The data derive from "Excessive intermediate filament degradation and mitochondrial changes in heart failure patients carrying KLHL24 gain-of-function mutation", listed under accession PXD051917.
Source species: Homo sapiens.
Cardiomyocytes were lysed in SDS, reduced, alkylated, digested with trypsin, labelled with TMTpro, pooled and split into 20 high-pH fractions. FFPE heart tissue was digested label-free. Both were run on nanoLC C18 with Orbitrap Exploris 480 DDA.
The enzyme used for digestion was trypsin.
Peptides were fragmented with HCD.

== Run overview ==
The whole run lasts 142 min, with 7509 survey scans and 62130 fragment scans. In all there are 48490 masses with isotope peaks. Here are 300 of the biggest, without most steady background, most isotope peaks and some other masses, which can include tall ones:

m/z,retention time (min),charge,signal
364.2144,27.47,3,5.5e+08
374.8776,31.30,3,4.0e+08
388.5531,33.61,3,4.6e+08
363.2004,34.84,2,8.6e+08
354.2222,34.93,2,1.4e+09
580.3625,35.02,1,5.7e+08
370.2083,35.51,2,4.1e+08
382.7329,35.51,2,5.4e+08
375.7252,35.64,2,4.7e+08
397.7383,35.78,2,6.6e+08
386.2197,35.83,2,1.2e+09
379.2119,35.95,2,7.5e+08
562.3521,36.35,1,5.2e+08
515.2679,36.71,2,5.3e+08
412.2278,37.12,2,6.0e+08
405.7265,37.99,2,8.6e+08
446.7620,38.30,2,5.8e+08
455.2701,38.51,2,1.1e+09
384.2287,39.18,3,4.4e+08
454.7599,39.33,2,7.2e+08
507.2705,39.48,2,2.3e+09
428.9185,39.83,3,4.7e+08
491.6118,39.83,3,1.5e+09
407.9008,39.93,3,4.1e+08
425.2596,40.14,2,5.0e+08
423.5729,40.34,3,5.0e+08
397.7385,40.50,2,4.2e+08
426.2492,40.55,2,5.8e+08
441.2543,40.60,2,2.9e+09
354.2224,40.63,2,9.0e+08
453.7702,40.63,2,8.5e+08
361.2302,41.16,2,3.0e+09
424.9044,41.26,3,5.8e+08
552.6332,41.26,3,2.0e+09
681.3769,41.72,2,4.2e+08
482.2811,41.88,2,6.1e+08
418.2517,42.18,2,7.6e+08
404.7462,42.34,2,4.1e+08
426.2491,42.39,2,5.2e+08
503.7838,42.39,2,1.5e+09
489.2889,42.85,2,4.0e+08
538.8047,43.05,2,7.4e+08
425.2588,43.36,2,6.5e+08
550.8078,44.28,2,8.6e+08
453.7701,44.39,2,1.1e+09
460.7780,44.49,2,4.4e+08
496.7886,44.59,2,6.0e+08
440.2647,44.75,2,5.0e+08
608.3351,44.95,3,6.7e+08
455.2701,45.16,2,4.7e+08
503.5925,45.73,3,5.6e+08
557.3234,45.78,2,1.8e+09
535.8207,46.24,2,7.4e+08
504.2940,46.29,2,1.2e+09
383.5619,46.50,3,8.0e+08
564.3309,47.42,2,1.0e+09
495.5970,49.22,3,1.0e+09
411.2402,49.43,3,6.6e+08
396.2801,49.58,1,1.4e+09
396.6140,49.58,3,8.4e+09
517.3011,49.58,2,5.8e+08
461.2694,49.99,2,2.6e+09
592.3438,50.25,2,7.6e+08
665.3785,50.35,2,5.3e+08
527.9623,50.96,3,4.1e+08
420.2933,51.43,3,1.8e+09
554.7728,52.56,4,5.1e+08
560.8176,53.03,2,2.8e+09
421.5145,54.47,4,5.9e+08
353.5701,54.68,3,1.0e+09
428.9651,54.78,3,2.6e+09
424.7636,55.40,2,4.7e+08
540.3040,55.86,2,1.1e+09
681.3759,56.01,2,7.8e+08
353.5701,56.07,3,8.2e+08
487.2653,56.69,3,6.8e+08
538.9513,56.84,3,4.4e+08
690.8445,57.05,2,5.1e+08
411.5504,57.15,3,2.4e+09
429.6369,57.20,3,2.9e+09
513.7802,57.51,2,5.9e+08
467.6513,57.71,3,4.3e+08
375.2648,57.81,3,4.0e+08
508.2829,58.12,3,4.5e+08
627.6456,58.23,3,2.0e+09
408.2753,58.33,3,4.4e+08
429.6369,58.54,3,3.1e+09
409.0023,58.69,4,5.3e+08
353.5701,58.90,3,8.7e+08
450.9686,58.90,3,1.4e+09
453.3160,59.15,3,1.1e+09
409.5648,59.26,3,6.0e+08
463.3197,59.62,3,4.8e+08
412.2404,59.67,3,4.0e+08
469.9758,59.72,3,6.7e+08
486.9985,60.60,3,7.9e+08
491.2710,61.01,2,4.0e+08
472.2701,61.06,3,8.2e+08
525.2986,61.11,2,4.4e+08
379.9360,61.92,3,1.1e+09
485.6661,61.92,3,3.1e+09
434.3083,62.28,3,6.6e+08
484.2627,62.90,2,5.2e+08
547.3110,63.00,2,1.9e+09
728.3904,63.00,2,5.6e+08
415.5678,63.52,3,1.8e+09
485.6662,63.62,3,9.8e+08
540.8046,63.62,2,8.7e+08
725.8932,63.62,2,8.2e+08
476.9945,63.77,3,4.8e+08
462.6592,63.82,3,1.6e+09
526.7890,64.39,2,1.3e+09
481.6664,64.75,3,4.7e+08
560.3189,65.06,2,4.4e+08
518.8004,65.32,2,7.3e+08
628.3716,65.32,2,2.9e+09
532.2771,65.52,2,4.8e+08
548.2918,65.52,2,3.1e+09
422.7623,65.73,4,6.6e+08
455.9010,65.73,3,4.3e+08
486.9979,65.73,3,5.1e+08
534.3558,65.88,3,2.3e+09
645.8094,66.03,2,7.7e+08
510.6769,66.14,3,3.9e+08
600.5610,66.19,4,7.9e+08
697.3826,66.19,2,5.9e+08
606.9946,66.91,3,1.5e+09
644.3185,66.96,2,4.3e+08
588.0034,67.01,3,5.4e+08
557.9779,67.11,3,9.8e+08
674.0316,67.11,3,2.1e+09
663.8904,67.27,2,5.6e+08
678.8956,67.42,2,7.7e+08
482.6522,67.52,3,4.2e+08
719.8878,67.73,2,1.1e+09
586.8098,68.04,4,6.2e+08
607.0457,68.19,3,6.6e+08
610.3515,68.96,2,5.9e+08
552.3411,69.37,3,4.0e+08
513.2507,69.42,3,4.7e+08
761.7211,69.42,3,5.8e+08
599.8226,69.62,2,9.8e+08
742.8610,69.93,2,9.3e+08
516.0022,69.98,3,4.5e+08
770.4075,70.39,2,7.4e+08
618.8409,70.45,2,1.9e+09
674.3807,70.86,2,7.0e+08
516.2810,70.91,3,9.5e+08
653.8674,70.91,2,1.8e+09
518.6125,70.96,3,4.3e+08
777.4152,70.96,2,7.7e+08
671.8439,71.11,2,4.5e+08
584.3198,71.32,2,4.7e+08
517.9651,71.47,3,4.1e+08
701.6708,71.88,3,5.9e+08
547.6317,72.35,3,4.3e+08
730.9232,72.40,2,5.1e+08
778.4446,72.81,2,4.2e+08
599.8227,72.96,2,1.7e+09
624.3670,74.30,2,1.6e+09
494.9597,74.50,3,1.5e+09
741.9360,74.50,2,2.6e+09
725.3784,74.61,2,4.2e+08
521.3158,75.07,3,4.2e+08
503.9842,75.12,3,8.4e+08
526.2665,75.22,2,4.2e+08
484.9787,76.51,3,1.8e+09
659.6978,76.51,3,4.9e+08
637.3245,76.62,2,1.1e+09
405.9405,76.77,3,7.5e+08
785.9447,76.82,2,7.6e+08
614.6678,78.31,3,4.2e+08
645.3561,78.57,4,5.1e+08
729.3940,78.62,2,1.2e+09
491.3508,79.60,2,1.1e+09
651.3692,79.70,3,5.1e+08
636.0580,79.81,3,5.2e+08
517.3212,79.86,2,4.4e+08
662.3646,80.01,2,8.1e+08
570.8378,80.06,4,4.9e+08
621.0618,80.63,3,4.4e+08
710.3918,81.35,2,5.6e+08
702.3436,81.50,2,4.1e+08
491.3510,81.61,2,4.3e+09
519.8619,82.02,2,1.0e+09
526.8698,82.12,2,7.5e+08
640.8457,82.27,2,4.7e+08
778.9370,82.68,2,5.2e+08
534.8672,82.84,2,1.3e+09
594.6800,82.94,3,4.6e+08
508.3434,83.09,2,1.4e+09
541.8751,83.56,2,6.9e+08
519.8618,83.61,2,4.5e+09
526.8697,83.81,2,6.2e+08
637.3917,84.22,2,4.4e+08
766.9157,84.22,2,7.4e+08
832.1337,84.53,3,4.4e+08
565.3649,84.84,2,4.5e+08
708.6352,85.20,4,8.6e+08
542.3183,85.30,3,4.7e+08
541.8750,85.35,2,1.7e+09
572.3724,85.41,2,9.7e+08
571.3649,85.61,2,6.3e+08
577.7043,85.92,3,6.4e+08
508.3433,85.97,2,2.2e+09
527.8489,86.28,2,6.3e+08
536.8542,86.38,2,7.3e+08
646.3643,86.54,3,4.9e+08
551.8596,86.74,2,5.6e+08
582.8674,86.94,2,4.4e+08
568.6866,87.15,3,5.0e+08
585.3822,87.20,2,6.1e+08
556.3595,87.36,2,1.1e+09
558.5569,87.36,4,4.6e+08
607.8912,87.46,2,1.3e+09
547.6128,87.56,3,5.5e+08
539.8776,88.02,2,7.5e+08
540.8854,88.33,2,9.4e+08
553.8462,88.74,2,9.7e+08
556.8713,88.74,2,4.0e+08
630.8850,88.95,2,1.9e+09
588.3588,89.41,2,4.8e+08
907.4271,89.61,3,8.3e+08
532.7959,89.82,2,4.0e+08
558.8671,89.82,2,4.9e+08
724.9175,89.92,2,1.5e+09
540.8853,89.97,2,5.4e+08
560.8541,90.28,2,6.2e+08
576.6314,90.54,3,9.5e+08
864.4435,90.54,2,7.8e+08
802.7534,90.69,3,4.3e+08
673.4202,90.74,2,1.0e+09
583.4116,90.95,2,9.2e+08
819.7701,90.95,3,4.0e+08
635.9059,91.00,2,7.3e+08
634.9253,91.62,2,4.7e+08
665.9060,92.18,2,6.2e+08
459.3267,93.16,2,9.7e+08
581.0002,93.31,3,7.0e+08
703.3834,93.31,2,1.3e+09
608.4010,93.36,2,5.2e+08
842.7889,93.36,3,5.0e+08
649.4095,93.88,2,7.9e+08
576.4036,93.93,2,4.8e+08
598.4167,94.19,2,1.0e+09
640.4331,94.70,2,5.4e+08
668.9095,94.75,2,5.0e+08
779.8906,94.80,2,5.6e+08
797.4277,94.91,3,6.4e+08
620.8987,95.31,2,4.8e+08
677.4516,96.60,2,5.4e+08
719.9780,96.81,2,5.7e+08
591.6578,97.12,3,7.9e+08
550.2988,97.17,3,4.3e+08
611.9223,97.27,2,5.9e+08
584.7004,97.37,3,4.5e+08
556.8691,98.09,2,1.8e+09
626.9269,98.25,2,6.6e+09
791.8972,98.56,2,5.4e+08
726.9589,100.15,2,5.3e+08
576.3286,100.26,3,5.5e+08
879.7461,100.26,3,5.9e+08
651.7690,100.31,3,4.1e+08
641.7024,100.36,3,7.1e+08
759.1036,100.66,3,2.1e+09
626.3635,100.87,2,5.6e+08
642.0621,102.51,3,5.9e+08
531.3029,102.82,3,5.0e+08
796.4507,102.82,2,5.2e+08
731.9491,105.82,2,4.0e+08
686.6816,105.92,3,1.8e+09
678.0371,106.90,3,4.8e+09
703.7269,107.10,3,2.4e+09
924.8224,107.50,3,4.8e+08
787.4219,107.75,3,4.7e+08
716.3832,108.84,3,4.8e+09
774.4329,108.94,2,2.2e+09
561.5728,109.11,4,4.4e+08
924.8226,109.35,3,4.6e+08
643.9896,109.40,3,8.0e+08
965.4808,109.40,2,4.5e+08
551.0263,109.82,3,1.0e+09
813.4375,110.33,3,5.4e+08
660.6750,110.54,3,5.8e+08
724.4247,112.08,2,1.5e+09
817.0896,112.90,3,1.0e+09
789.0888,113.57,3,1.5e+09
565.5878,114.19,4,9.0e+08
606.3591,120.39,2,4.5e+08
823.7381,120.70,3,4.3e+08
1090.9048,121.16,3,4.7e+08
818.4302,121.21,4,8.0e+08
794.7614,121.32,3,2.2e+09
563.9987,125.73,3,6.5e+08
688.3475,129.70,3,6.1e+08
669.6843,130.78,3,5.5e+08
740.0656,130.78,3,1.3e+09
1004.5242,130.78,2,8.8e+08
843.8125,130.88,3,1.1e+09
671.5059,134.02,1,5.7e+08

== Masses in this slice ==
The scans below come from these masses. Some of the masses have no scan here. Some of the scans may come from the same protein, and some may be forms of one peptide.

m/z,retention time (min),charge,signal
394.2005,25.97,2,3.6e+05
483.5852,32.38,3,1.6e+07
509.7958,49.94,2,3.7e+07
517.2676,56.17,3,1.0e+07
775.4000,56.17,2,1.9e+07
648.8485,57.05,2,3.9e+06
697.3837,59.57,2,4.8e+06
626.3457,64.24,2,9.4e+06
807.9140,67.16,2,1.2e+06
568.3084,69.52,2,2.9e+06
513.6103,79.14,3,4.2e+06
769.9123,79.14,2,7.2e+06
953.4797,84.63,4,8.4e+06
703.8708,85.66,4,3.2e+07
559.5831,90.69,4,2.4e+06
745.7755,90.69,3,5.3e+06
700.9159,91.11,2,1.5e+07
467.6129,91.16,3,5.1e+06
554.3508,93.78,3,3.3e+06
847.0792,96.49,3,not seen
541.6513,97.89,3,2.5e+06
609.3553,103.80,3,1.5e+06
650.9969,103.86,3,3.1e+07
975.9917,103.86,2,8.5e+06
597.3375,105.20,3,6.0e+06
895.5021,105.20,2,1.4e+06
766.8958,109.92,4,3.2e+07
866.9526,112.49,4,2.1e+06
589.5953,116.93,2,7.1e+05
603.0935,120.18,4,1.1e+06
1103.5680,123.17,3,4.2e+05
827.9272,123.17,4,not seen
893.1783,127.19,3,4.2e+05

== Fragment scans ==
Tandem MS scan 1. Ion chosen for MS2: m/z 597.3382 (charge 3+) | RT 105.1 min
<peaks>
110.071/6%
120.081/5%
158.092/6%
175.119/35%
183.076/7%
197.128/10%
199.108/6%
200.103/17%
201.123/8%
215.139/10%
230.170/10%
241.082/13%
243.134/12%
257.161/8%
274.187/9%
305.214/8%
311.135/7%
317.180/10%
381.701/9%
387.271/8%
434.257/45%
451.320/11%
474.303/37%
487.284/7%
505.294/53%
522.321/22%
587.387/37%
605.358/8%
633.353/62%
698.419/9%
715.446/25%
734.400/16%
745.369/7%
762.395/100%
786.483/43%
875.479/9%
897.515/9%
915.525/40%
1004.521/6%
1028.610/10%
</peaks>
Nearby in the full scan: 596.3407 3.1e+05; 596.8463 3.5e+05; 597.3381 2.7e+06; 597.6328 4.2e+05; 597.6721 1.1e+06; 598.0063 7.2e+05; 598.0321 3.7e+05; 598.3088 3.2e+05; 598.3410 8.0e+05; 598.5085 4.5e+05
Best match: (+304.21)-EAQELEAQLSLVR (0.99)
Assignments: 762.395 is b4; 633.353 is b3; 505.294 is b2; 434.257 is b1; 786.483 is y7; 915.525 is y8; 587.387 is y5; 474.303 is y4; 175.119 is y1; 715.446 is y6; 200.103 is internal-AQ; 734.400 is a4; 243.134 is internal-EL; 215.139 is internal-EL-CO; 1028.610 is y9; 698.419 is y6-NH3; 897.515 is y8-H2O; 875.479 is b5; 274.187 is y2; 257.161 is y2-NH3; 387.271 is y3; 605.358 is a3; 201.123 is internal-LS; 305.214 is tag ion; 487.284 is b2-H2O; 745.369 is b4-NH3; 1004.521 is b6; 158.092 is y1-NH3

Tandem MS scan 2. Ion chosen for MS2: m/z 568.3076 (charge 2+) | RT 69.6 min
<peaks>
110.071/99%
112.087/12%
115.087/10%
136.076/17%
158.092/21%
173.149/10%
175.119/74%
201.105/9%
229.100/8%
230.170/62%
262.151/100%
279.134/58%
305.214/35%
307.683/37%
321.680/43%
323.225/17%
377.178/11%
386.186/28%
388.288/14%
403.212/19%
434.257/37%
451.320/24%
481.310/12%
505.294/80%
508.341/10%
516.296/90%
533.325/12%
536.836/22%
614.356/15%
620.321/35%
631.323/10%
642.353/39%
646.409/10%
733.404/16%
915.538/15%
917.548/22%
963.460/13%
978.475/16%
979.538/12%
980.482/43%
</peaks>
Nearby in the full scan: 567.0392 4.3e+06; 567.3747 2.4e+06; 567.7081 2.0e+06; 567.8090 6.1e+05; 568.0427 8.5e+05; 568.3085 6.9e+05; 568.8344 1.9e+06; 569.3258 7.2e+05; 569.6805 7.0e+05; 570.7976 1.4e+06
Best match: (+304.21)-AEDLPMR (0.95)
Assignments: 516.296 is y4; 505.294 is b2; 175.119 is y1; 620.321 is b3; 305.214 is tag ion; 386.186 is y3-NH3; 158.092 is y1-NH3; 403.212 is y3; 733.404 is b4; 112.087 is R-NH3 immonium; 631.323 is y5

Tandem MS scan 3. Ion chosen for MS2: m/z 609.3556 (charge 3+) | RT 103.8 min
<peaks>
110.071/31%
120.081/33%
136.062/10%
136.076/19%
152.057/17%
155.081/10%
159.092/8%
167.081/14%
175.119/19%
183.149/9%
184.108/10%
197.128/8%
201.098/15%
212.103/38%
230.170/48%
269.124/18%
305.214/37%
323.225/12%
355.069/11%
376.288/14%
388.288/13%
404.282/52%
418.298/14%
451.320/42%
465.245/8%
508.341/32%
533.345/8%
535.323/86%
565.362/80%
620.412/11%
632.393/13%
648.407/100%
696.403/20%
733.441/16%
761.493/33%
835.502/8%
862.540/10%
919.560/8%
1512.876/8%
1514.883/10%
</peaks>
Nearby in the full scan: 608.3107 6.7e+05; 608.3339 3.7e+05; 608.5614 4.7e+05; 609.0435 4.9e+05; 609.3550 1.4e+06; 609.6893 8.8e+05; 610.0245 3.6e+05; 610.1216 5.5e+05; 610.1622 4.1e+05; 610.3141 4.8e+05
Best match: (+304.21)-VMIITGPNMGGK(+304.21) (0.99)
Assignments: 648.407 is b3; 535.323 is b2; 565.362 is y3; 404.282 is b1; 451.320 is y1; 212.103 is internal-PN; 305.214 is tag ion; 761.493 is b4; 508.341 is y2; 696.403 is y4; 269.124 is internal-GPN; 376.288 is a1; 620.412 is a3; 155.081 is internal-GP; 862.540 is b5; 184.108 is internal-PN-CO; 919.560 is b6

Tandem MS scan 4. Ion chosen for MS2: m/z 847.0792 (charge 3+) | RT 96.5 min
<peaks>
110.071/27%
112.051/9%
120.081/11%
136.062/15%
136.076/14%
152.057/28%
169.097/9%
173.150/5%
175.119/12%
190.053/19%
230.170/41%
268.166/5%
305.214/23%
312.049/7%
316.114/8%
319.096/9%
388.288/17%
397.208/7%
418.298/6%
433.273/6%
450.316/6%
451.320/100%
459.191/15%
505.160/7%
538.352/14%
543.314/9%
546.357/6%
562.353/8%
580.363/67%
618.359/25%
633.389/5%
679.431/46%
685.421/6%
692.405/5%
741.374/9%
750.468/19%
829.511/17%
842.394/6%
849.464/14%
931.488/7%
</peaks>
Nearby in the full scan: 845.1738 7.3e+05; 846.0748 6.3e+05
Best match: (+304.21)-QLSTDLSGQAFEDAMAEHQR picked at isotope +1 (0.80)
Assignments: 110.071 is H immonium; 305.214 is tag ion; 849.464 is b5; 175.119 is y1; 120.081 is F immonium; 433.273 is b1; 842.394 is y7; 546.357 is b2; 633.389 is b3

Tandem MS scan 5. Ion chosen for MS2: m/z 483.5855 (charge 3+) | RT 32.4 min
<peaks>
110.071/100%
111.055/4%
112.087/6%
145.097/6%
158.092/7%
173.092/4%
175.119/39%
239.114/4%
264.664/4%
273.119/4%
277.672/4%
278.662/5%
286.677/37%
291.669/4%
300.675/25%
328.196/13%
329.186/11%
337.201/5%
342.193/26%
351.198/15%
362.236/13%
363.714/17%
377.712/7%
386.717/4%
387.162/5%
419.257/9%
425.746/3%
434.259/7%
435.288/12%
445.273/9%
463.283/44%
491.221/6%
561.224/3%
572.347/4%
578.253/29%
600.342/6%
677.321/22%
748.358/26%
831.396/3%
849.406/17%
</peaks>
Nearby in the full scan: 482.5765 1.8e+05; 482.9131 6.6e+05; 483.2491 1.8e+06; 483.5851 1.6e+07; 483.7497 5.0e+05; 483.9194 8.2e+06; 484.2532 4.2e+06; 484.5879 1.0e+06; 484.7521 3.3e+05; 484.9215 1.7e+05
Best match: (+304.21)-GTHTAVSSNDR (0.99)
Assignments: 110.071 is H immonium; 463.283 is b2; 175.119 is y1; 578.253 is y5; 342.193 is b4-H2O++; 748.358 is y7; 300.675 is b3++; 677.321 is y6; 849.406 is y8; 351.198 is b4++; 362.236 is b1; 435.288 is a2; 445.273 is b2-H2O; 377.712 is b5-H2O++; 158.092 is y1-NH3; 600.342 is b3; 491.221 is y4; 145.097 is internal-TA-CO; 112.087 is R-NH3 immonium; 387.162 is y3-NH3; 239.114 is internal-TH; 173.092 is internal-TA; 386.717 is b5++; 273.119 is y2-NH3; 291.669 is b3-H2O++; 572.347 is a3; 831.396 is y8-H2O; 561.224 is y5-NH3

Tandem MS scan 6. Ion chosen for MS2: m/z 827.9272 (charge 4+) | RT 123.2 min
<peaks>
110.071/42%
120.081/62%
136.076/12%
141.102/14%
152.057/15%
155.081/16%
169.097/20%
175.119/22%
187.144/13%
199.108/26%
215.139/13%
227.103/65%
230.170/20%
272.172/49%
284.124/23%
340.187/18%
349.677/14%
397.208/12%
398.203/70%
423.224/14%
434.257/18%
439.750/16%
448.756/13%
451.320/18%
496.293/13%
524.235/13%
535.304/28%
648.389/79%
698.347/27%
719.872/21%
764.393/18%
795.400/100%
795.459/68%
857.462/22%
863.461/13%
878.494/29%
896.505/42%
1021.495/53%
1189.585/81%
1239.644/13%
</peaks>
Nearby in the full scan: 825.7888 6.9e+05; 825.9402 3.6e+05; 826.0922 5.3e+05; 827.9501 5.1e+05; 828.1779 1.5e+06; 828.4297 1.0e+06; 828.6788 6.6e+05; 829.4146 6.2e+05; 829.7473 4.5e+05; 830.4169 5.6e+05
Best match: (+304.21)-ETLFTLDDQALGPELTAPAPEPPAEEPR (0.90)
Assignments: 795.400 is y7; 1189.585 is y11; 648.389 is b3; 398.203 is y7++; 795.459 is b4; 227.103 is internal-PE; 120.081 is F immonium; 1021.495 is y9; 272.172 is y2; 896.505 is b5; 878.494 is b5-H2O; 535.304 is b2; 698.347 is y6; 199.108 is internal-PE-CO; 284.124 is internal-GPE; 175.119 is y1; 169.097 is internal-AP; 340.187 is internal-PEL; 434.257 is b1; 155.081 is internal-GP; 349.677 is y6++; 141.102 is internal-AP-CO; 215.139 is internal-TL; 1239.644 is b8; 187.144 is internal-TL-CO; 524.235 is internal-PPAEE; 397.208 is internal-LGPE

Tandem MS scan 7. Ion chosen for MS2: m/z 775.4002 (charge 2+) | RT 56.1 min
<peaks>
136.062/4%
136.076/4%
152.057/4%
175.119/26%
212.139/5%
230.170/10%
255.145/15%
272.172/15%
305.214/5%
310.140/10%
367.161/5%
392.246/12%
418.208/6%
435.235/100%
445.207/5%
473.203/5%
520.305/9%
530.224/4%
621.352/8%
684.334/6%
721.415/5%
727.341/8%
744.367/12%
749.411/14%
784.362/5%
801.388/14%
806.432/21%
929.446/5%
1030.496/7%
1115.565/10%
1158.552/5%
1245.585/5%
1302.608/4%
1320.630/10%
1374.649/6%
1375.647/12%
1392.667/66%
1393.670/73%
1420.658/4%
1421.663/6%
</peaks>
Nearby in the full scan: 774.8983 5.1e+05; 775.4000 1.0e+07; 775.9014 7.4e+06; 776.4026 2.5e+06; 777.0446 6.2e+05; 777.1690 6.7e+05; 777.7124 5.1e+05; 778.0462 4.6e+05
Best match: (+304.21)-SQTQGPPDYPR (0.99)
Assignments: 435.235 is y3; 175.119 is y1; 806.432 is b5; 272.172 is y2; 255.145 is y2-NH3; 749.411 is b4; 801.388 is y7; 392.246 is b1; 744.367 is y6; 310.140 is internal-PPD; 1115.565 is b8; 520.305 is b2; 727.341 is y6-NH3; 621.352 is b3; 1030.496 is y9; 418.208 is y3-NH3; 1158.552 is y10; 367.161 is internal-GPPD; 784.362 is y7-NH3; 305.214 is tag ion; 929.446 is y8; 473.203 is internal-PPDY; 721.415 is a4; 136.076 is Y immonium

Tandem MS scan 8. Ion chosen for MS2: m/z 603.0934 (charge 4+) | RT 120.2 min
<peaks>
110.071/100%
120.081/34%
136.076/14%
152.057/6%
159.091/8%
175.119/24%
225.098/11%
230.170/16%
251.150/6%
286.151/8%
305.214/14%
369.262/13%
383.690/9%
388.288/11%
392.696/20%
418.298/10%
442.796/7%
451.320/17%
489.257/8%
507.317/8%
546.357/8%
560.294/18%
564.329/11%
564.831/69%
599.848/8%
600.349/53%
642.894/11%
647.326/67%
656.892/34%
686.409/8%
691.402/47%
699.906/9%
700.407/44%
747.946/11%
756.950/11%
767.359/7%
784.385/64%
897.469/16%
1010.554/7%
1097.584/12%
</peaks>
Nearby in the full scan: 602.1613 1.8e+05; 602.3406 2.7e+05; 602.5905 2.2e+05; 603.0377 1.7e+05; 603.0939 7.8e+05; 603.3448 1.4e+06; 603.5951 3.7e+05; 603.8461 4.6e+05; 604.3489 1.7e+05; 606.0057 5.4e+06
Best match: (+304.21)-K(+304.21)FEDALSLIHSAWQR (0.99)
Assignments: 110.071 is H immonium; 564.831 is b4++; 647.326 is y5; 784.385 is y6; 600.349 is b5++; 691.402 is b7-H2O++; 700.407 is b7++; 656.892 is b6++; 120.081 is F immonium; 175.119 is y1; 392.696 is y6++; 560.294 is y4; 897.469 is y7; 305.214 is tag ion; 369.262 is b1++; 1097.584 is y9; 747.946 is b8-H2O++; 756.950 is b8++; 225.098 is internal-HS; 383.690 is y6-H2O++; 507.317 is b3++; 159.091 is W immonium; 489.257 is y3; 286.151 is y2-NH3; 442.796 is b2++; 767.359 is y6-NH3; 1010.554 is y8; 251.150 is internal-IH

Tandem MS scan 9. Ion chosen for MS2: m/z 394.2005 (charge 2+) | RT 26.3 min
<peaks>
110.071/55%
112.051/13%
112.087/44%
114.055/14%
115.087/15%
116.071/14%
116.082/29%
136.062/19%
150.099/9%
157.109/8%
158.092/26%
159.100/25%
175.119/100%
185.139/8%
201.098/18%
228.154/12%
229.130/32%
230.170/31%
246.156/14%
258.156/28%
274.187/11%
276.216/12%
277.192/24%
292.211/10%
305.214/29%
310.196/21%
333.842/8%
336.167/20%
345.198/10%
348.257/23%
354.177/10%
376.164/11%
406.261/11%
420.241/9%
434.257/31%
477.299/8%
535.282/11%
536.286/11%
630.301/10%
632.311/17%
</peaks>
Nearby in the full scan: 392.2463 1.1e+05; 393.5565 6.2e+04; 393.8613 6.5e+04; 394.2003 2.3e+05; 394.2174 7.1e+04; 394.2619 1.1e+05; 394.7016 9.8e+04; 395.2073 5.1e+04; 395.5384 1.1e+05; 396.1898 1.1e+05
Best match: no peptide assigned

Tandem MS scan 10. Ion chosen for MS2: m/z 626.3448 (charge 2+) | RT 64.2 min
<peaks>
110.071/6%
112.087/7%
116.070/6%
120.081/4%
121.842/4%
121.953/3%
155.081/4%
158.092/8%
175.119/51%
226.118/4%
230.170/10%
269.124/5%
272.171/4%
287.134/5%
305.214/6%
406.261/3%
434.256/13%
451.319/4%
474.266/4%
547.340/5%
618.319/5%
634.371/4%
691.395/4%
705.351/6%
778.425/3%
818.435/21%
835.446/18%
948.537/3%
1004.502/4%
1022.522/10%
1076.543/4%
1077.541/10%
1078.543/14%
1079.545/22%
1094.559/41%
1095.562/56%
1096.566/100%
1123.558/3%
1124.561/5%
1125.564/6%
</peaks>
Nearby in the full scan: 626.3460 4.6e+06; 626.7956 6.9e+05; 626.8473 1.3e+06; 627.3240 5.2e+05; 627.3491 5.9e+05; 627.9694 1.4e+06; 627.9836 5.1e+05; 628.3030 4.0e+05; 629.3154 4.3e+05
Best match: (+304.21)-ELSGSGLER (0.99)
Assignments: 175.119 is y1; 818.435 is y8; 835.446 is b6; 434.256 is b1; 158.092 is y1-NH3; 112.087 is R-NH3 immonium; 705.351 is y7; 305.214 is tag ion; 547.340 is b2; 287.134 is y2-NH3; 618.319 is y6; 474.266 is y4; 634.371 is b3; 691.395 is b4; 778.425 is b5; 406.261 is a1; 948.537 is b7

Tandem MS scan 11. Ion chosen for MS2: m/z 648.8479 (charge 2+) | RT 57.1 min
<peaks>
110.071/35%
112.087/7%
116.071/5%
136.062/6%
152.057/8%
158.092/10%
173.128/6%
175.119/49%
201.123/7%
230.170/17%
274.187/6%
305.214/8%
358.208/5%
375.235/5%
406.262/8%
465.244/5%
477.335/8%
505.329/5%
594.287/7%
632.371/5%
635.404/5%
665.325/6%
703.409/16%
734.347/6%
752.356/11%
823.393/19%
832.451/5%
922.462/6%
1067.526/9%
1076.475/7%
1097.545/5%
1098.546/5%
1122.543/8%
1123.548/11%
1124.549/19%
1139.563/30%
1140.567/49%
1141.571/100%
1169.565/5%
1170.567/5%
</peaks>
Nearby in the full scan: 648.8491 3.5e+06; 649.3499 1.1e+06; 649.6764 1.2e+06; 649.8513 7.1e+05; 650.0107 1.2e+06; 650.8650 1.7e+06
Best match: (+304.21)-C(+57.02)EASAVTVR (0.99)
Assignments: 175.119 is y1; 823.393 is b5; 703.409 is y7; 752.356 is b4; 158.092 is y1-NH3; 305.214 is tag ion; 594.287 is b2; 112.087 is R-NH3 immonium; 665.325 is b3; 922.462 is b6; 274.187 is y2; 734.347 is b4-H2O; 832.451 is y8; 632.371 is y6; 465.244 is b1; 358.208 is y3-NH3; 375.235 is y3

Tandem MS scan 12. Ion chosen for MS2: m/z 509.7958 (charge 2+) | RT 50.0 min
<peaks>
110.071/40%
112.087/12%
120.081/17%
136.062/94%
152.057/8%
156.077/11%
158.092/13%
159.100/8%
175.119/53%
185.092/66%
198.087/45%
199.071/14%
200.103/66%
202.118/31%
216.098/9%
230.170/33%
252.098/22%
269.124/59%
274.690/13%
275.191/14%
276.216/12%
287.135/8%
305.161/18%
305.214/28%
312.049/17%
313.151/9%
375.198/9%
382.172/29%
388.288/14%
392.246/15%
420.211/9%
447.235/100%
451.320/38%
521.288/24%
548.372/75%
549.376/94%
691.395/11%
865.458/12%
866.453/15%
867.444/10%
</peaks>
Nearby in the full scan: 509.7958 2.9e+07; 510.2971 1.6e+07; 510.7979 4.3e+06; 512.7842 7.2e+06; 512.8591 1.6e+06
Best match: (+42.01)-AAQSAPK(+304.21) (0.99)
Assignments: 548.372 is y2; 185.092 is b2; 451.320 is y1; 382.172 is b4-H2O; 305.214 is tag ion; 313.151 is b3

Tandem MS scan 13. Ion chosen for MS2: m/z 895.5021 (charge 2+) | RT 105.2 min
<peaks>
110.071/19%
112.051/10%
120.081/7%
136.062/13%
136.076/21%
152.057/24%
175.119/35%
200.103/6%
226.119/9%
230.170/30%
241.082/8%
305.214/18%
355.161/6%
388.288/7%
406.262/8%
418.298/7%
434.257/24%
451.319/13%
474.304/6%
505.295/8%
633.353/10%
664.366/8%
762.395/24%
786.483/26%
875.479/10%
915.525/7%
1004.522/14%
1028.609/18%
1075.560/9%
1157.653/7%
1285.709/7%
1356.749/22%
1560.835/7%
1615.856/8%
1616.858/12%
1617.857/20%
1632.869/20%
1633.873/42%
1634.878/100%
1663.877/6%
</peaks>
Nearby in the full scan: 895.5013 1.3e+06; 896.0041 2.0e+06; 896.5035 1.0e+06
The same neutral mass as scan 1, at another charge and at about the same time. Recurring here: that scan's b4, b5, b6, y1, y4, y7, y8 and y9.
Best match: (+304.21)-EAQELEAQLSLVR (0.99)
Assignments: 175.119 is y1; 786.483 is y7; 434.257 is b1; 762.395 is b4; 1356.749 is y12; 1028.609 is y9; 305.214 is tag ion; 1004.522 is b6; 633.353 is b3; 875.479 is b5; 1075.560 is b7; 505.295 is b2; 406.262 is a1; 1285.709 is y11; 915.525 is y8; 1157.653 is y10; 474.304 is y4

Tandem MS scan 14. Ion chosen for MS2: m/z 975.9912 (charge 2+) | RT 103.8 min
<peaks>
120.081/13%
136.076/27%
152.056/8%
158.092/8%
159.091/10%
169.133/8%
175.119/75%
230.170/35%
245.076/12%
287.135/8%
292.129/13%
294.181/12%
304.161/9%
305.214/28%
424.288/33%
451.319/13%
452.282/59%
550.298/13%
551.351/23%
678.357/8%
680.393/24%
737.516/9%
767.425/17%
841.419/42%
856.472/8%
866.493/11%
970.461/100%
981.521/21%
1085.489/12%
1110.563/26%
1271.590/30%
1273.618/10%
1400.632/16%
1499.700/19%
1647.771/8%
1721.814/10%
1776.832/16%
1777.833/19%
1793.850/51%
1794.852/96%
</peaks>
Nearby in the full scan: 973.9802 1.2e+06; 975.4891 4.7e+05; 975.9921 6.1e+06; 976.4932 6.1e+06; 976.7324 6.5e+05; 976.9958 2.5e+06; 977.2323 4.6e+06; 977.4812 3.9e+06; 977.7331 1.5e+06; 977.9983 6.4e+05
Best match: (+304.21)-FVESVDEYQFVER (0.99)
Assignments: 970.461 is y7; 175.119 is y1; 452.282 is b1; 841.419 is y6; 424.288 is a1; 1271.590 is y10; 305.214 is tag ion; 136.076 is Y immonium; 1110.563 is b7; 680.393 is b3; 551.351 is b2; 981.521 is b6; 1499.700 is y12; 767.425 is b4; 1400.632 is y11; 120.081 is F immonium; 550.298 is y4; 292.129 is internal-YQ; 1085.489 is y8; 245.076 is internal-DE; 866.493 is b5; 1273.618 is b8; 304.161 is y2; 287.135 is y2-NH3; 158.092 is y1-NH3; 678.357 is y5

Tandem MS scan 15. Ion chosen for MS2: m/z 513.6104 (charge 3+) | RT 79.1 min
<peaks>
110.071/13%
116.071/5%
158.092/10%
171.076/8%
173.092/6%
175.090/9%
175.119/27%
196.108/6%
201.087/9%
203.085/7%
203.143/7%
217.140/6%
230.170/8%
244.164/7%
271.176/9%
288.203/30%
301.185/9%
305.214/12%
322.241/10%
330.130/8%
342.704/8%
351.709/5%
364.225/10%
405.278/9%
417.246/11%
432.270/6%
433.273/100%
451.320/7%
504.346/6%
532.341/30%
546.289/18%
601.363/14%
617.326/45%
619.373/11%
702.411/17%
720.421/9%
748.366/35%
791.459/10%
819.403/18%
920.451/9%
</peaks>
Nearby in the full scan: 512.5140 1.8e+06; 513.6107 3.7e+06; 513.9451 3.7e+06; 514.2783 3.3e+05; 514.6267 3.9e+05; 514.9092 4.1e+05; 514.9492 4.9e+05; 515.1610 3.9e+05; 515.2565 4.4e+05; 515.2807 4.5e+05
Best match: (+304.21)-QVSTAMAEEIR (0.99)
Assignments: 433.273 is b1; 617.326 is y5; 748.366 is y6; 288.203 is y2; 532.341 is b2; 175.119 is y1; 546.289 is y4; 819.403 is y7; 702.411 is b4-H2O; 601.363 is b3-H2O; 305.214 is tag ion; 417.246 is y3; 619.373 is b3; 158.092 is y1-NH3; 791.459 is b5; 271.176 is y2-NH3; 720.421 is b4; 201.087 is internal-AE; 405.278 is a1; 920.451 is y8; 175.090 is internal-AM-CO; 330.130 is internal-AEE; 203.085 is internal-AM; 504.346 is a2; 173.092 is internal-TA

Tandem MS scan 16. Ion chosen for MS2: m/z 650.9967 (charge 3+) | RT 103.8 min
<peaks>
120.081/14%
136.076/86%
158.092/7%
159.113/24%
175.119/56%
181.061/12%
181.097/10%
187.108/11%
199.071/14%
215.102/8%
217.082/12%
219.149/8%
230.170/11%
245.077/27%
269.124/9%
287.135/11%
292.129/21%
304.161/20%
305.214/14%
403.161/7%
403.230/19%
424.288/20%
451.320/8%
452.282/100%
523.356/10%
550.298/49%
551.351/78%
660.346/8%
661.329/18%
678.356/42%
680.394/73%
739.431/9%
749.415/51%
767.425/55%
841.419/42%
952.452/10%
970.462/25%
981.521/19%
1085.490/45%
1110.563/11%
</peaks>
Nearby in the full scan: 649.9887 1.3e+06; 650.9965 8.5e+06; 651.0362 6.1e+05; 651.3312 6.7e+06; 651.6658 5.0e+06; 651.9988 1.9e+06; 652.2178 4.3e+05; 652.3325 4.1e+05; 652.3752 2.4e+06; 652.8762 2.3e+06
The same neutral mass as scan 14, in a different charge state and at about the same time. Shared peaks include that scan's b7, y1, y2, y4, y5, y6, y7 and y8.
Best match: (+304.21)-FVESVDEYQFVER (0.99)
Assignments: 452.282 is b1; 136.076 is Y immonium; 551.351 is b2; 680.394 is b3; 175.119 is y1; 767.425 is b4; 749.415 is b4-H2O; 550.298 is y4; 1085.490 is y8; 841.419 is y6; 678.356 is y5; 245.077 is internal-DE; 970.462 is y7; 159.113 is internal-SV-CO; 292.129 is internal-YQ; 304.161 is y2; 424.288 is a1; 403.230 is y3; 981.521 is b6; 661.329 is y5-NH3; 120.081 is F immonium; 305.214 is tag ion; 199.071 is internal-ES-H2O; 217.082 is internal-ES; 187.108 is internal-SV; 1110.563 is b7; 287.135 is y2-NH3; 952.452 is y7-H2O; 523.356 is a2; 739.431 is a4; 660.346 is y5-H2O; 215.102 is internal-VD; 158.092 is y1-NH3

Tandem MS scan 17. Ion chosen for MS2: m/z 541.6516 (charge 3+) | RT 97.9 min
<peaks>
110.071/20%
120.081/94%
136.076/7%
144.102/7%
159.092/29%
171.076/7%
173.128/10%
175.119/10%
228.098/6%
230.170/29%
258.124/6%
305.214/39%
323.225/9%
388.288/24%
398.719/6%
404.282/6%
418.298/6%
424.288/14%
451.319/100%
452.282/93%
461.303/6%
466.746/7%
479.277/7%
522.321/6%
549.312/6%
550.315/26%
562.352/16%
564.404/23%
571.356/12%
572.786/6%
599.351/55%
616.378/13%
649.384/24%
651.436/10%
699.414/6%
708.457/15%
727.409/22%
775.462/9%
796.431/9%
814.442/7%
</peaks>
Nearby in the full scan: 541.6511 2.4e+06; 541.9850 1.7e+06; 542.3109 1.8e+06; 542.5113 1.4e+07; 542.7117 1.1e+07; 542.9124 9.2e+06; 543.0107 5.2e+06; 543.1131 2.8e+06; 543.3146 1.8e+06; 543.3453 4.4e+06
Best match: (+304.21)-FFQSTGSLK(+304.21) (0.99)
Assignments: 451.319 is y1; 120.081 is F immonium; 452.282 is b1; 599.351 is b2; 305.214 is tag ion; 564.404 is y2; 727.409 is b3; 708.457 is y4; 424.288 is a1; 571.356 is a2; 651.436 is y3; 796.431 is b4-H2O; 814.442 is b4; 699.414 is a3

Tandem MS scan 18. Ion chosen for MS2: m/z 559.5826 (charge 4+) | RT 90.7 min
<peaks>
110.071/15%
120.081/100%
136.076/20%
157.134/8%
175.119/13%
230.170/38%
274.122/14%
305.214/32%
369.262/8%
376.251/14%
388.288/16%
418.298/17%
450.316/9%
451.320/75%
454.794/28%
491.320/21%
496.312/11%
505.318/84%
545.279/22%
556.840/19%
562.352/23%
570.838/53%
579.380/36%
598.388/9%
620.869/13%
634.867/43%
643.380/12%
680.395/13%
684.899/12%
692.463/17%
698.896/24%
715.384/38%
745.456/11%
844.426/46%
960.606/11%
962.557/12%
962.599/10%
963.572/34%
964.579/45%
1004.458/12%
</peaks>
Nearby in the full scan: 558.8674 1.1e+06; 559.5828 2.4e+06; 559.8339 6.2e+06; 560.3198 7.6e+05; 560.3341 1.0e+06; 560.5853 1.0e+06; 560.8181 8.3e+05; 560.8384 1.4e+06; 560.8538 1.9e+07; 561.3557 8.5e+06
Best match: (+304.21)-K(+304.21)GNTMQQFLQK(+304.21) (0.99)
Assignments: 120.081 is F immonium; 505.318 is b4++; 451.320 is y1; 570.838 is b5++; 634.867 is b6++; 579.380 is y2; 305.214 is tag ion; 454.794 is b3++; 698.896 is b7++; 562.352 is y2-NH3; 692.463 is y3; 496.312 is b4-H2O++; 369.262 is b1++

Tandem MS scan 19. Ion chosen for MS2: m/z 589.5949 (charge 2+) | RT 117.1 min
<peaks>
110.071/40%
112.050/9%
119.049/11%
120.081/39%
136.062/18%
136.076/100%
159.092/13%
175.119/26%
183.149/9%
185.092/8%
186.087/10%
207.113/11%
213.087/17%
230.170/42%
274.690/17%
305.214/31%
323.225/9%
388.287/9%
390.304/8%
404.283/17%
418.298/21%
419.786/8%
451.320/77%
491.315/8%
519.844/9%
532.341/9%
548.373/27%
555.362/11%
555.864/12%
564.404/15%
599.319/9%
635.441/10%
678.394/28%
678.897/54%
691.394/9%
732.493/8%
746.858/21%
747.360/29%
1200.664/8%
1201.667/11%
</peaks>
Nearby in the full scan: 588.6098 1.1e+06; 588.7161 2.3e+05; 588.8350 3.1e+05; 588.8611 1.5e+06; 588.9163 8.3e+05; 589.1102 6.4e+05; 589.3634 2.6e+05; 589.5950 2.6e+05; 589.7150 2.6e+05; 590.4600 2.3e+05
Best match: unknown

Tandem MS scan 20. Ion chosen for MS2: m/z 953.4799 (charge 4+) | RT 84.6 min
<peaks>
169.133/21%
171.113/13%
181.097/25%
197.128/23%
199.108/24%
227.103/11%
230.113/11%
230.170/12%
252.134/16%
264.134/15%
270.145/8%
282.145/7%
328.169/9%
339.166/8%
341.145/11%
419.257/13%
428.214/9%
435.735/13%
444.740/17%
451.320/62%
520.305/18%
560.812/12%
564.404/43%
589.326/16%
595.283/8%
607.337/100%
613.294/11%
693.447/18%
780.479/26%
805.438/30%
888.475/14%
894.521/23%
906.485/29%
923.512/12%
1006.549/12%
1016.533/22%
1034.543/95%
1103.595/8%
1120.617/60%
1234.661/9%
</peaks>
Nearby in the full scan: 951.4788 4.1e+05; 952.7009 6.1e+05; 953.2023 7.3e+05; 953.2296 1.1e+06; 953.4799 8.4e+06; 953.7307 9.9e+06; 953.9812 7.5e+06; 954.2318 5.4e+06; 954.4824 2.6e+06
Best match: (+304.21)-NTSPTTQPTASGAGAPVMTGAGESTNPENSELK(+304.21) (0.90)
Assignments: 607.337 is b3; 1034.543 is b7; 451.320 is y1; 1120.617 is y7; 564.404 is y2; 805.438 is b5; 906.485 is b6; 780.479 is y4; 181.097 is internal-PT-H2O; 199.108 is internal-PT; 197.128 is internal-PV; 894.521 is y5; 1016.533 is b7-H2O; 169.133 is internal-PV-CO; 520.305 is b2; 693.447 is y3; 589.326 is b3-H2O; 252.134 is internal-PTA-H2O; 888.475 is b6-H2O; 171.113 is internal-PT-CO; 419.257 is b1; 560.812 is y7++; 1006.549 is a7; 230.113 is internal-TQ; 341.145 is internal-NPE; 227.103 is internal-PE; 428.214 is internal-PTTQ; 1234.661 is y8; 328.169 is internal-PVM; 1103.595 is y7-NH3; 270.145 is internal-PTA

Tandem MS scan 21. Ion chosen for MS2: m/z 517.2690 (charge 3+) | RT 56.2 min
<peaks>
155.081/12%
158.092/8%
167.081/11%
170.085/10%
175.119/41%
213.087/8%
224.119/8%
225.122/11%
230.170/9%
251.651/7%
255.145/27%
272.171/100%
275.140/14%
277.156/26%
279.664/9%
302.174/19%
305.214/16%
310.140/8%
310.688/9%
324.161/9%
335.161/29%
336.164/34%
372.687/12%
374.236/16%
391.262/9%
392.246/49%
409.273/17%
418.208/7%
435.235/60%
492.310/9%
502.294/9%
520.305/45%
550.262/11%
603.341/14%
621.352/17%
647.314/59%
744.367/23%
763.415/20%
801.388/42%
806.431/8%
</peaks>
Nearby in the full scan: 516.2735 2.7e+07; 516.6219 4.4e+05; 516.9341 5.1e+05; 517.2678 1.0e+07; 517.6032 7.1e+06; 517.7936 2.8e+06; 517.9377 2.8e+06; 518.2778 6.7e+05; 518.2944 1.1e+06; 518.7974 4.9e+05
Same neutral mass as scan 7, at another charge and at about the same time. Recurring here: that scan's b2, b3, b5, y1, y2, y3, y6 and y7.
Best match: (+304.21)-SQTQGPPDYPR (0.99)
Assignments: 272.171 is y2; 435.235 is y3; 647.314 is y5; 392.246 is b1; 520.305 is b2; 801.388 is y7; 175.119 is y1; 255.145 is y2-NH3; 744.367 is y6; 621.352 is b3; 305.214 is tag ion; 603.341 is b3-H2O; 372.687 is y6++; 155.081 is internal-GP; 550.262 is y4; 502.294 is b2-H2O; 492.310 is a2; 324.161 is y5++; 213.087 is internal-PD; 158.092 is y1-NH3; 310.140 is internal-PPD; 806.431 is b5; 418.208 is y3-NH3

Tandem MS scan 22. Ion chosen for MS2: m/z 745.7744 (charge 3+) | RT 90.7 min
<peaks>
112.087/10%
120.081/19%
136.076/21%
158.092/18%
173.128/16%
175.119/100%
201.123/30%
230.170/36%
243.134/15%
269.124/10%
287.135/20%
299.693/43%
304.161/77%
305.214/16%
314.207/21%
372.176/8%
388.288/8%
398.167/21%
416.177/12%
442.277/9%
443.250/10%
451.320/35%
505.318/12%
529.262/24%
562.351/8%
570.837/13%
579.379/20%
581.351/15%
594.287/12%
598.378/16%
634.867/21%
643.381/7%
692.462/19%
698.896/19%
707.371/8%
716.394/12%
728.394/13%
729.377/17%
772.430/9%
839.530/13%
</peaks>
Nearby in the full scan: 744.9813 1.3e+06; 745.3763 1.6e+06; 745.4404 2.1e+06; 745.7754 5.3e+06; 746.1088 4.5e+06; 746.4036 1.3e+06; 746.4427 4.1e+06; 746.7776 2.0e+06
Same neutral mass as scan 18, at another charge and at about the same time. The peaks in common include that scan's b4++, b5++, b6++, b7++, y1, y2 and y3.
Best match: (+304.21)-K(+304.21)GNTMQQFLQK(+304.21) (0.99)
Assignments: 451.320 is y1; 634.867 is b6++; 579.379 is y2; 120.081 is F immonium; 692.462 is y3; 698.896 is b7++; 305.214 is tag ion; 570.837 is b5++; 839.530 is y4; 505.318 is b4++; 443.250 is y8+++; 772.430 is b8++; 562.351 is y2-NH3

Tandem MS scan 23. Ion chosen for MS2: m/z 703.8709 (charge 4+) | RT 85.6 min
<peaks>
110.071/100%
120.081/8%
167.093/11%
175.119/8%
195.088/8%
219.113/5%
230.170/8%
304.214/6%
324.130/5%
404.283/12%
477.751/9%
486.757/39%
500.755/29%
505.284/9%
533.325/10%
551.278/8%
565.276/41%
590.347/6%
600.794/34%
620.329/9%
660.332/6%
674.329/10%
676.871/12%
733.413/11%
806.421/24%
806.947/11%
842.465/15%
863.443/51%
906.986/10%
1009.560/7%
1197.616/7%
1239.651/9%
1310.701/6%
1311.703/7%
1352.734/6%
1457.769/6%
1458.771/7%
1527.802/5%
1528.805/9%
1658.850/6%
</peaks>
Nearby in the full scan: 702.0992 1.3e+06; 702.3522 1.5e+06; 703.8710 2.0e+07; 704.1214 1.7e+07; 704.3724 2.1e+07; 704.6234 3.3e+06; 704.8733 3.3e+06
Best match: (+304.21)-VEGTDGHEAFLLTEGSEEK(+304.21)R (0.99)
Assignments: 110.071 is H immonium; 863.443 is b6; 565.276 is b8++; 600.794 is b9++; 500.755 is b7++; 806.421 is b5; 842.465 is y12++; 676.871 is y9++; 404.283 is b1; 733.413 is y10++; 167.093 is internal-GH-CO; 806.947 is y11++; 674.329 is b10++; 906.986 is y13++; 533.325 is b2; 1239.651 is y8; 505.284 is y6++; 620.329 is y8++; 175.119 is y1; 195.088 is internal-GH; 120.081 is F immonium; 1009.560 is y6; 590.347 is b3; 1352.734 is y9; 304.214 is y2++; 324.130 is internal-GHE; 219.113 is internal-AF

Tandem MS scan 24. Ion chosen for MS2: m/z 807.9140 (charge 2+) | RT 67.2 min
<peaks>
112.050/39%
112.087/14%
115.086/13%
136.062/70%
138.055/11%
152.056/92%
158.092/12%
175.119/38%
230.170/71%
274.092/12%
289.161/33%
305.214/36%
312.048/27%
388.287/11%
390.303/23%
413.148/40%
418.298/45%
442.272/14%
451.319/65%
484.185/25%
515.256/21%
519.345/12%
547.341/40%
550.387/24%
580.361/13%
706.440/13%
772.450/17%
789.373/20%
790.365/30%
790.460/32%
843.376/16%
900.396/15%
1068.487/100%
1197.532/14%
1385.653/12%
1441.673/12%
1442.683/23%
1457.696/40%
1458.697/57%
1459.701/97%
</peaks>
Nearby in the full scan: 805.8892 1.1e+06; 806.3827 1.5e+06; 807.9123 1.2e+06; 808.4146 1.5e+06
Best match: (+304.21)-LEPAGPAC(+57.02)PEGGR (0.99)
Assignments: 1068.487 is y11; 418.298 is b1; 547.341 is b2; 175.119 is y1; 305.214 is tag ion; 289.161 is y3; 390.303 is a1; 515.256 is y5; 772.450 is b5; 843.376 is y8; 900.396 is y9; 1197.532 is y12; 112.087 is R-NH3 immonium; 519.345 is a2; 158.092 is y1-NH3

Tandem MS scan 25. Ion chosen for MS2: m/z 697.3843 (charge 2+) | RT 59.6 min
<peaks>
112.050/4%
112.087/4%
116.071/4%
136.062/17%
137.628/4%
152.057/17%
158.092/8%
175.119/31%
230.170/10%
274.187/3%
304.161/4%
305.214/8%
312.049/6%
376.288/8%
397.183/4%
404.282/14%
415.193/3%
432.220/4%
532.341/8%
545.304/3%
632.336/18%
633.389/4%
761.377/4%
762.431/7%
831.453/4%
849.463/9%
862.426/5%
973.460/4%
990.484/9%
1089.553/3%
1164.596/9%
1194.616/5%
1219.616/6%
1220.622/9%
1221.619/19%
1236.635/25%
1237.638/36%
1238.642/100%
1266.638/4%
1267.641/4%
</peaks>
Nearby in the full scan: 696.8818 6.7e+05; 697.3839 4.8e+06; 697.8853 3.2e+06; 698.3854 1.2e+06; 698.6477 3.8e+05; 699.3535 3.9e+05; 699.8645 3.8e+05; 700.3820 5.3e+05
Best match: (+304.21)-VQTESLQER (0.99)
Assignments: 175.119 is y1; 632.336 is y5; 404.282 is b1; 990.484 is y8; 849.463 is b5; 532.341 is b2; 305.214 is tag ion; 158.092 is y1-NH3; 376.288 is a1; 762.431 is b4; 862.426 is y7; 112.087 is R-NH3 immonium; 831.453 is b5-H2O; 432.220 is y3; 633.389 is b3; 761.377 is y6; 304.161 is y2; 973.460 is y8-NH3; 545.304 is y4; 415.193 is y3-NH3

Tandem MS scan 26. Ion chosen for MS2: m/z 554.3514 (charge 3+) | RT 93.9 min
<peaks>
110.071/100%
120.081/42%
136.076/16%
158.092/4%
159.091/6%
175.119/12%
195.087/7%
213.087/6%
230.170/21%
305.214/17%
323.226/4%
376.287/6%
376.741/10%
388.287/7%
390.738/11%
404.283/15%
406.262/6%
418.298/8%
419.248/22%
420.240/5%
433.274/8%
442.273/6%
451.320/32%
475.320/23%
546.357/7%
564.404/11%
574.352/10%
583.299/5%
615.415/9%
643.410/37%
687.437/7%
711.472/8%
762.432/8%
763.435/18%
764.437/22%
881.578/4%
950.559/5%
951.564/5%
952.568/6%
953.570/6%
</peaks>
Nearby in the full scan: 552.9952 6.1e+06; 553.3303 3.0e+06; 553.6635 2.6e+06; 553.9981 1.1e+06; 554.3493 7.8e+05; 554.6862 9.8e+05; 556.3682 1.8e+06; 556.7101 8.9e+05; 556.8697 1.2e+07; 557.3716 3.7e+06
Best match: (+304.21)-VAPAHGLFLK(+304.21) (0.99)
Assignments: 110.071 is H immonium; 120.081 is F immonium; 643.410 is b4; 451.320 is y1; 475.320 is b2; 419.248 is b6++; 305.214 is tag ion; 404.283 is b1; 390.738 is b5++; 564.404 is y2; 615.415 is a4; 711.472 is y3; 195.087 is internal-HG; 376.287 is a1; 881.578 is y5

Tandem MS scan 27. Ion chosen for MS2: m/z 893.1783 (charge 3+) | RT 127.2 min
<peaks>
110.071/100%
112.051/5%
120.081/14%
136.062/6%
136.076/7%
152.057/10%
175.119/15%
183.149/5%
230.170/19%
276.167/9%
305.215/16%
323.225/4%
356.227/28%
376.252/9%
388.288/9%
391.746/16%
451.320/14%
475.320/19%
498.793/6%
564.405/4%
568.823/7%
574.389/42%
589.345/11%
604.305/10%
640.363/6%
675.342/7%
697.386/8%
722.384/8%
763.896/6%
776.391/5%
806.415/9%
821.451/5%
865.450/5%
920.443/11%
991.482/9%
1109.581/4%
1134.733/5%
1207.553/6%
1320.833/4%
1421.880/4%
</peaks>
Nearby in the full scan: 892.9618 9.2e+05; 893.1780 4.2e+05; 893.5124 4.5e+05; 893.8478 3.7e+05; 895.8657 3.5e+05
Best match: (+304.21)-STFGPSVEFTSVLK(+304.21)PVFAR (0.90)
Assignments: 305.215 is tag ion; 175.119 is y1; 120.081 is F immonium; 589.345 is y5; 697.386 is b4; 640.363 is b3; 1134.733 is y7; 1320.833 is y9; 1421.880 is y10; 1109.581 is b8

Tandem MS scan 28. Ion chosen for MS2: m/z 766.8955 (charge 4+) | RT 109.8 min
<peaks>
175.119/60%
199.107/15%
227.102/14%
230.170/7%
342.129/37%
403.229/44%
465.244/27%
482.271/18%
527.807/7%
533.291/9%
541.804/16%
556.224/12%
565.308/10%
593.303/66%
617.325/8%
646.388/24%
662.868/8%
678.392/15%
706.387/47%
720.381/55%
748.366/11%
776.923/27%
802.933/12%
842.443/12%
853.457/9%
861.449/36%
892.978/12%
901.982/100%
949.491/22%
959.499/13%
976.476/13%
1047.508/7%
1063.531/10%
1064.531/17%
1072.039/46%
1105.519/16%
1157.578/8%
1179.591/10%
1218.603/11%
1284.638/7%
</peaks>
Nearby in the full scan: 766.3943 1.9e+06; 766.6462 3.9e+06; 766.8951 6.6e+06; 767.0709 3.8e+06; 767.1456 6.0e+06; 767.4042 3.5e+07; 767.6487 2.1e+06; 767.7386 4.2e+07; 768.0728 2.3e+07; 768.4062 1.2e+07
Best match: not identified
A peptide near this m/z would explain some peaks: (+304.21)-HRLQNEIEDLMVDVER, charge 3, m/z 767.40; its peaks: 175.119 is y1; 403.229 is y3; 617.325 is y5; 748.366 is y6; 861.449 is y7; 976.476 is y8; 1105.519 is y9; 1218.603 is y10

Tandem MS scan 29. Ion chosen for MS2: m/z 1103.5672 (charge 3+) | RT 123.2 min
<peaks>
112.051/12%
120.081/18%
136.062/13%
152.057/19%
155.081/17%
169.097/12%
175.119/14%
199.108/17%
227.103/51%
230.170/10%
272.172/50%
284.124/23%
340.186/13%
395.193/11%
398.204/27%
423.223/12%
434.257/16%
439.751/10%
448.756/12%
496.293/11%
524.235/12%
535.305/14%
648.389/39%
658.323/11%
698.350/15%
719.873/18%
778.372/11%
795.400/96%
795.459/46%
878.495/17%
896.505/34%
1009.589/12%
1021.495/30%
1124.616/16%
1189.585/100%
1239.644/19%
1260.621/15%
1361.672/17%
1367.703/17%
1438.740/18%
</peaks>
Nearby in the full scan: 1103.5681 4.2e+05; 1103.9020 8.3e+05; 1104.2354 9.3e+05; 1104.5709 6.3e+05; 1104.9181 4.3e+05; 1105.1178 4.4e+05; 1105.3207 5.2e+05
Same neutral mass as scan 6, in a different charge state and at about the same time. Shared peaks include scan 6's b8, y1, y2, y6, y7, y7++, y9 and y11.
Best match: (+304.21)-ETLFTLDDQALGPELTAPAPEPPAEEPR (0.99)
Assignments: 1189.585 is y11; 795.400 is y7; 227.103 is internal-PE; 272.172 is y2; 795.459 is b4; 648.389 is b3; 896.505 is b5; 1021.495 is y9; 398.204 is y7++; 284.124 is internal-GPE; 1239.644 is b8; 120.081 is F immonium; 1438.740 is b10; 878.495 is b5-H2O; 1361.672 is y13; 199.108 is internal-PE-CO; 1367.703 is b9; 155.081 is internal-GP; 434.257 is b1; 1124.616 is b7; 1260.621 is y12; 698.350 is y6; 175.119 is y1; 535.305 is b2; 340.186 is internal-PEL; 1009.589 is b6; 169.097 is internal-AP; 524.235 is internal-PPAEE; 778.372 is y7-NH3; 395.193 is internal-PAPE

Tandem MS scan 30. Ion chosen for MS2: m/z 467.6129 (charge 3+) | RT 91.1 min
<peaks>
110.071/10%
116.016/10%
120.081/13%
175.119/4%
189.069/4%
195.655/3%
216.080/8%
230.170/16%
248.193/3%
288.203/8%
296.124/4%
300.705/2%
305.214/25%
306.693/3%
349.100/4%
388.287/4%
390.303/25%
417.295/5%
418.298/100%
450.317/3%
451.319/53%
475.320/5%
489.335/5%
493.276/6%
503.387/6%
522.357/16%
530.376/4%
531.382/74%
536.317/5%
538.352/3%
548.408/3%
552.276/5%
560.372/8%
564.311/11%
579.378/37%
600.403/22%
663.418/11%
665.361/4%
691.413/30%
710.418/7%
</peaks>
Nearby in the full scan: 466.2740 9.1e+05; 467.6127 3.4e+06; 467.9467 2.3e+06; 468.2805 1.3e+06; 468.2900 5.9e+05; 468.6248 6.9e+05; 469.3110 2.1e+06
Best match: (+304.21)-IIC(+57.02)MGAK(+304.21) (0.99)
Assignments: 418.298 is b1; 531.382 is b2; 451.319 is y1; 579.378 is y3; 691.413 is b3; 305.214 is tag ion; 390.303 is a1; 522.357 is y2; 663.418 is a3; 710.418 is y4; 503.387 is a2; 189.069 is internal-MG; 349.100 is internal-C(+57.02)MG

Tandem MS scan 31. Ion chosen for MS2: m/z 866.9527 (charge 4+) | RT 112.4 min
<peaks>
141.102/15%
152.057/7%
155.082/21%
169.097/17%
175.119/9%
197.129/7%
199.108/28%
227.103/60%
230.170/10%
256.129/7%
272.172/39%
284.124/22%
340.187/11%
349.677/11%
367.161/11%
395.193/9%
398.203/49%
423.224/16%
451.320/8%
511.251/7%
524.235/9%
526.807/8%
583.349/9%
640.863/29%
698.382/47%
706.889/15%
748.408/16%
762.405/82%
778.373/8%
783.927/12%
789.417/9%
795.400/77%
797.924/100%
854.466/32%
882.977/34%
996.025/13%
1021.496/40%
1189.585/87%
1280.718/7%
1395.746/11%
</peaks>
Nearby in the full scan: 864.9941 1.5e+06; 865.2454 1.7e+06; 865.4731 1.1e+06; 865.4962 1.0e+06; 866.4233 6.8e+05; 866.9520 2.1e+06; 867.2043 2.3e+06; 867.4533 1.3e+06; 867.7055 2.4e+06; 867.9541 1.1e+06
Against scan 29, this peptide measures about 156.10 Da heavier. Recurring here: scan 29's y1, y2, y7, y7++, y9 and y11. Moved by the same mass: scan 29's b7 to 1280.718 (b8 here), b8 to 1395.746 (b9 here).
Best match: (+304.21)-RETLFTLDDQALGPELTAPAPEPPAEEPR (0.99)
Assignments: 797.924 is b11++; 1189.585 is y11; 762.405 is b10++; 795.400 is y7; 227.103 is internal-PE; 398.203 is y7++; 698.382 is b9++; 1021.496 is y9; 272.172 is y2; 882.977 is b13++; 854.466 is b12++; 640.863 is b8++; 199.108 is internal-PE-CO; 284.124 is internal-GPE; 155.082 is internal-GP; 169.097 is internal-AP; 141.102 is internal-AP-CO; 996.025 is b15++; 349.677 is y6++; 340.187 is internal-PEL; 1395.746 is b9; 395.193 is internal-PAPE; 524.235 is internal-PPAEE; 175.119 is y1; 789.417 is b11-NH3++; 583.349 is b7++; 778.373 is y7-NH3; 526.807 is b6++; 1280.718 is b8; 511.251 is y9++

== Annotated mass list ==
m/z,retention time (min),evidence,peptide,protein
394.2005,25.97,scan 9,unknown,-
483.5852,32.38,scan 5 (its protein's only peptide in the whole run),(+304.21)-GTHTAVSSNDR,ERAP1 (rests on one peptide)
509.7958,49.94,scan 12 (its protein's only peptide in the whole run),(+42.01)-AAQSAPK(+304.21),CHTOP (rests on one peptide)
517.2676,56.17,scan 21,(+304.21)-SQTQGPPDYPR,MRPL49
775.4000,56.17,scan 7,(+304.21)-SQTQGPPDYPR,MRPL49
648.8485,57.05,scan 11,(+304.21)-C(+57.02)EASAVTVR,PLEKHM2
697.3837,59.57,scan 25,(+304.21)-VQTESLQER,MSH3
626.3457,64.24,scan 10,(+304.21)-ELSGSGLER,COG8
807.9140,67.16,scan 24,(+304.21)-LEPAGPAC(+57.02)PEGGR,COG8
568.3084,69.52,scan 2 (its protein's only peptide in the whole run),(+304.21)-AEDLPMR,LRRC14 (rests on one peptide)
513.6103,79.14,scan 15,(+304.21)-QVSTAMAEEIR,MFN2
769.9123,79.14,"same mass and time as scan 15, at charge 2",(+304.21)-QVSTAMAEEIR,MFN2
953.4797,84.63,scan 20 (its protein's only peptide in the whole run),(+304.21)-NTSPTTQPTASGAGAPVMTGAGESTNPENSELK(+304.21),GATA6 (rests on one peptide)
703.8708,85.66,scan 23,(+304.21)-VEGTDGHEAFLLTEGSEEK(+304.21)R,MFN2
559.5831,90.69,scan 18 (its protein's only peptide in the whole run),(+304.21)-K(+304.21)GNTMQQFLQK(+304.21),FAM50A (rests on one peptide)
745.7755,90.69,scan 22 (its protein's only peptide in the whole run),(+304.21)-K(+304.21)GNTMQQFLQK(+304.21),FAM50A (rests on one peptide)
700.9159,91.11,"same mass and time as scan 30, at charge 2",(+304.21)-IIC(+57.02)MGAK(+304.21),GGCT
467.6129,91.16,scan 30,(+304.21)-IIC(+57.02)MGAK(+304.21),GGCT
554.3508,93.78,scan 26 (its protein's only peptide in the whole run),(+304.21)-VAPAHGLFLK(+304.21),PUSL1 (rests on one peptide)
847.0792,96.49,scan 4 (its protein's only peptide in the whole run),(+304.21)-QLSTDLSGQAFEDAMAEHQR picked at isotope +1 (uncertain),"MYOM3, if the peptide is right (rests on one peptide)"
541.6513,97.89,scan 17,(+304.21)-FFQSTGSLK(+304.21),MSH3
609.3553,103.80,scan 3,(+304.21)-VMIITGPNMGGK(+304.21),MSH3
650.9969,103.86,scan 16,(+304.21)-FVESVDEYQFVER,MRPL49
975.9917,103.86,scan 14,(+304.21)-FVESVDEYQFVER,MRPL49
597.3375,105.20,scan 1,(+304.21)-EAQELEAQLSLVR,PLEKHM2
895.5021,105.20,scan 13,(+304.21)-EAQELEAQLSLVR,PLEKHM2
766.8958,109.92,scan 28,unknown,-
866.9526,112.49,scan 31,(+304.21)-RETLFTLDDQALGPELTAPAPEPPAEEPR,COG8
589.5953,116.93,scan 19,unknown,-
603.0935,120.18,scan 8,(+304.21)-K(+304.21)FEDALSLIHSAWQR,PLEKHM2
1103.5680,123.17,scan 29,(+304.21)-ETLFTLDDQALGPELTAPAPEPPAEEPR,COG8
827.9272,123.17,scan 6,(+304.21)-ETLFTLDDQALGPELTAPAPEPPAEEPR,COG8
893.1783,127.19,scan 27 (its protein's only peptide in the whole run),(+304.21)-STFGPSVEFTSVLK(+304.21)PVFAR,MYOM3 (rests on one peptide)

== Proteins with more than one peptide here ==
- Scans 1, 8, 11 and 13: 3 peptides of Pleckstrin homology domain-containing family M member 2 (PLEKHM2, Q8IWE5). These scans cover residues 523-535, 735-743 and 990-1004 of its 1019 residues.
- Scans 3, 17 and 25: 3 peptides of DNA mismatch repair protein Msh3 (MSH3, P20585). These scans cover residues 27-35, 151-159 and 891-902 of its 1137 residues.
- Scans 6, 10, 24, 29 and 31: 4 peptides of Conserved oligomeric Golgi complex subunit 8 (COG8, Q96MW5). These scans cover residues 52-60 and 559-600 of its 612 residues.
- Scans 7, 14, 16 and 21: 2 peptides of Large ribosomal subunit protein mL49 (MRPL49, Q13405). These scans cover residues 27-50 of its 166 residues.
- Scans 15 and 23: 2 peptides of Mitofusin-2 (MFN2, O95140). These scans cover residues 136-155 and 429-439 of its 757 residues.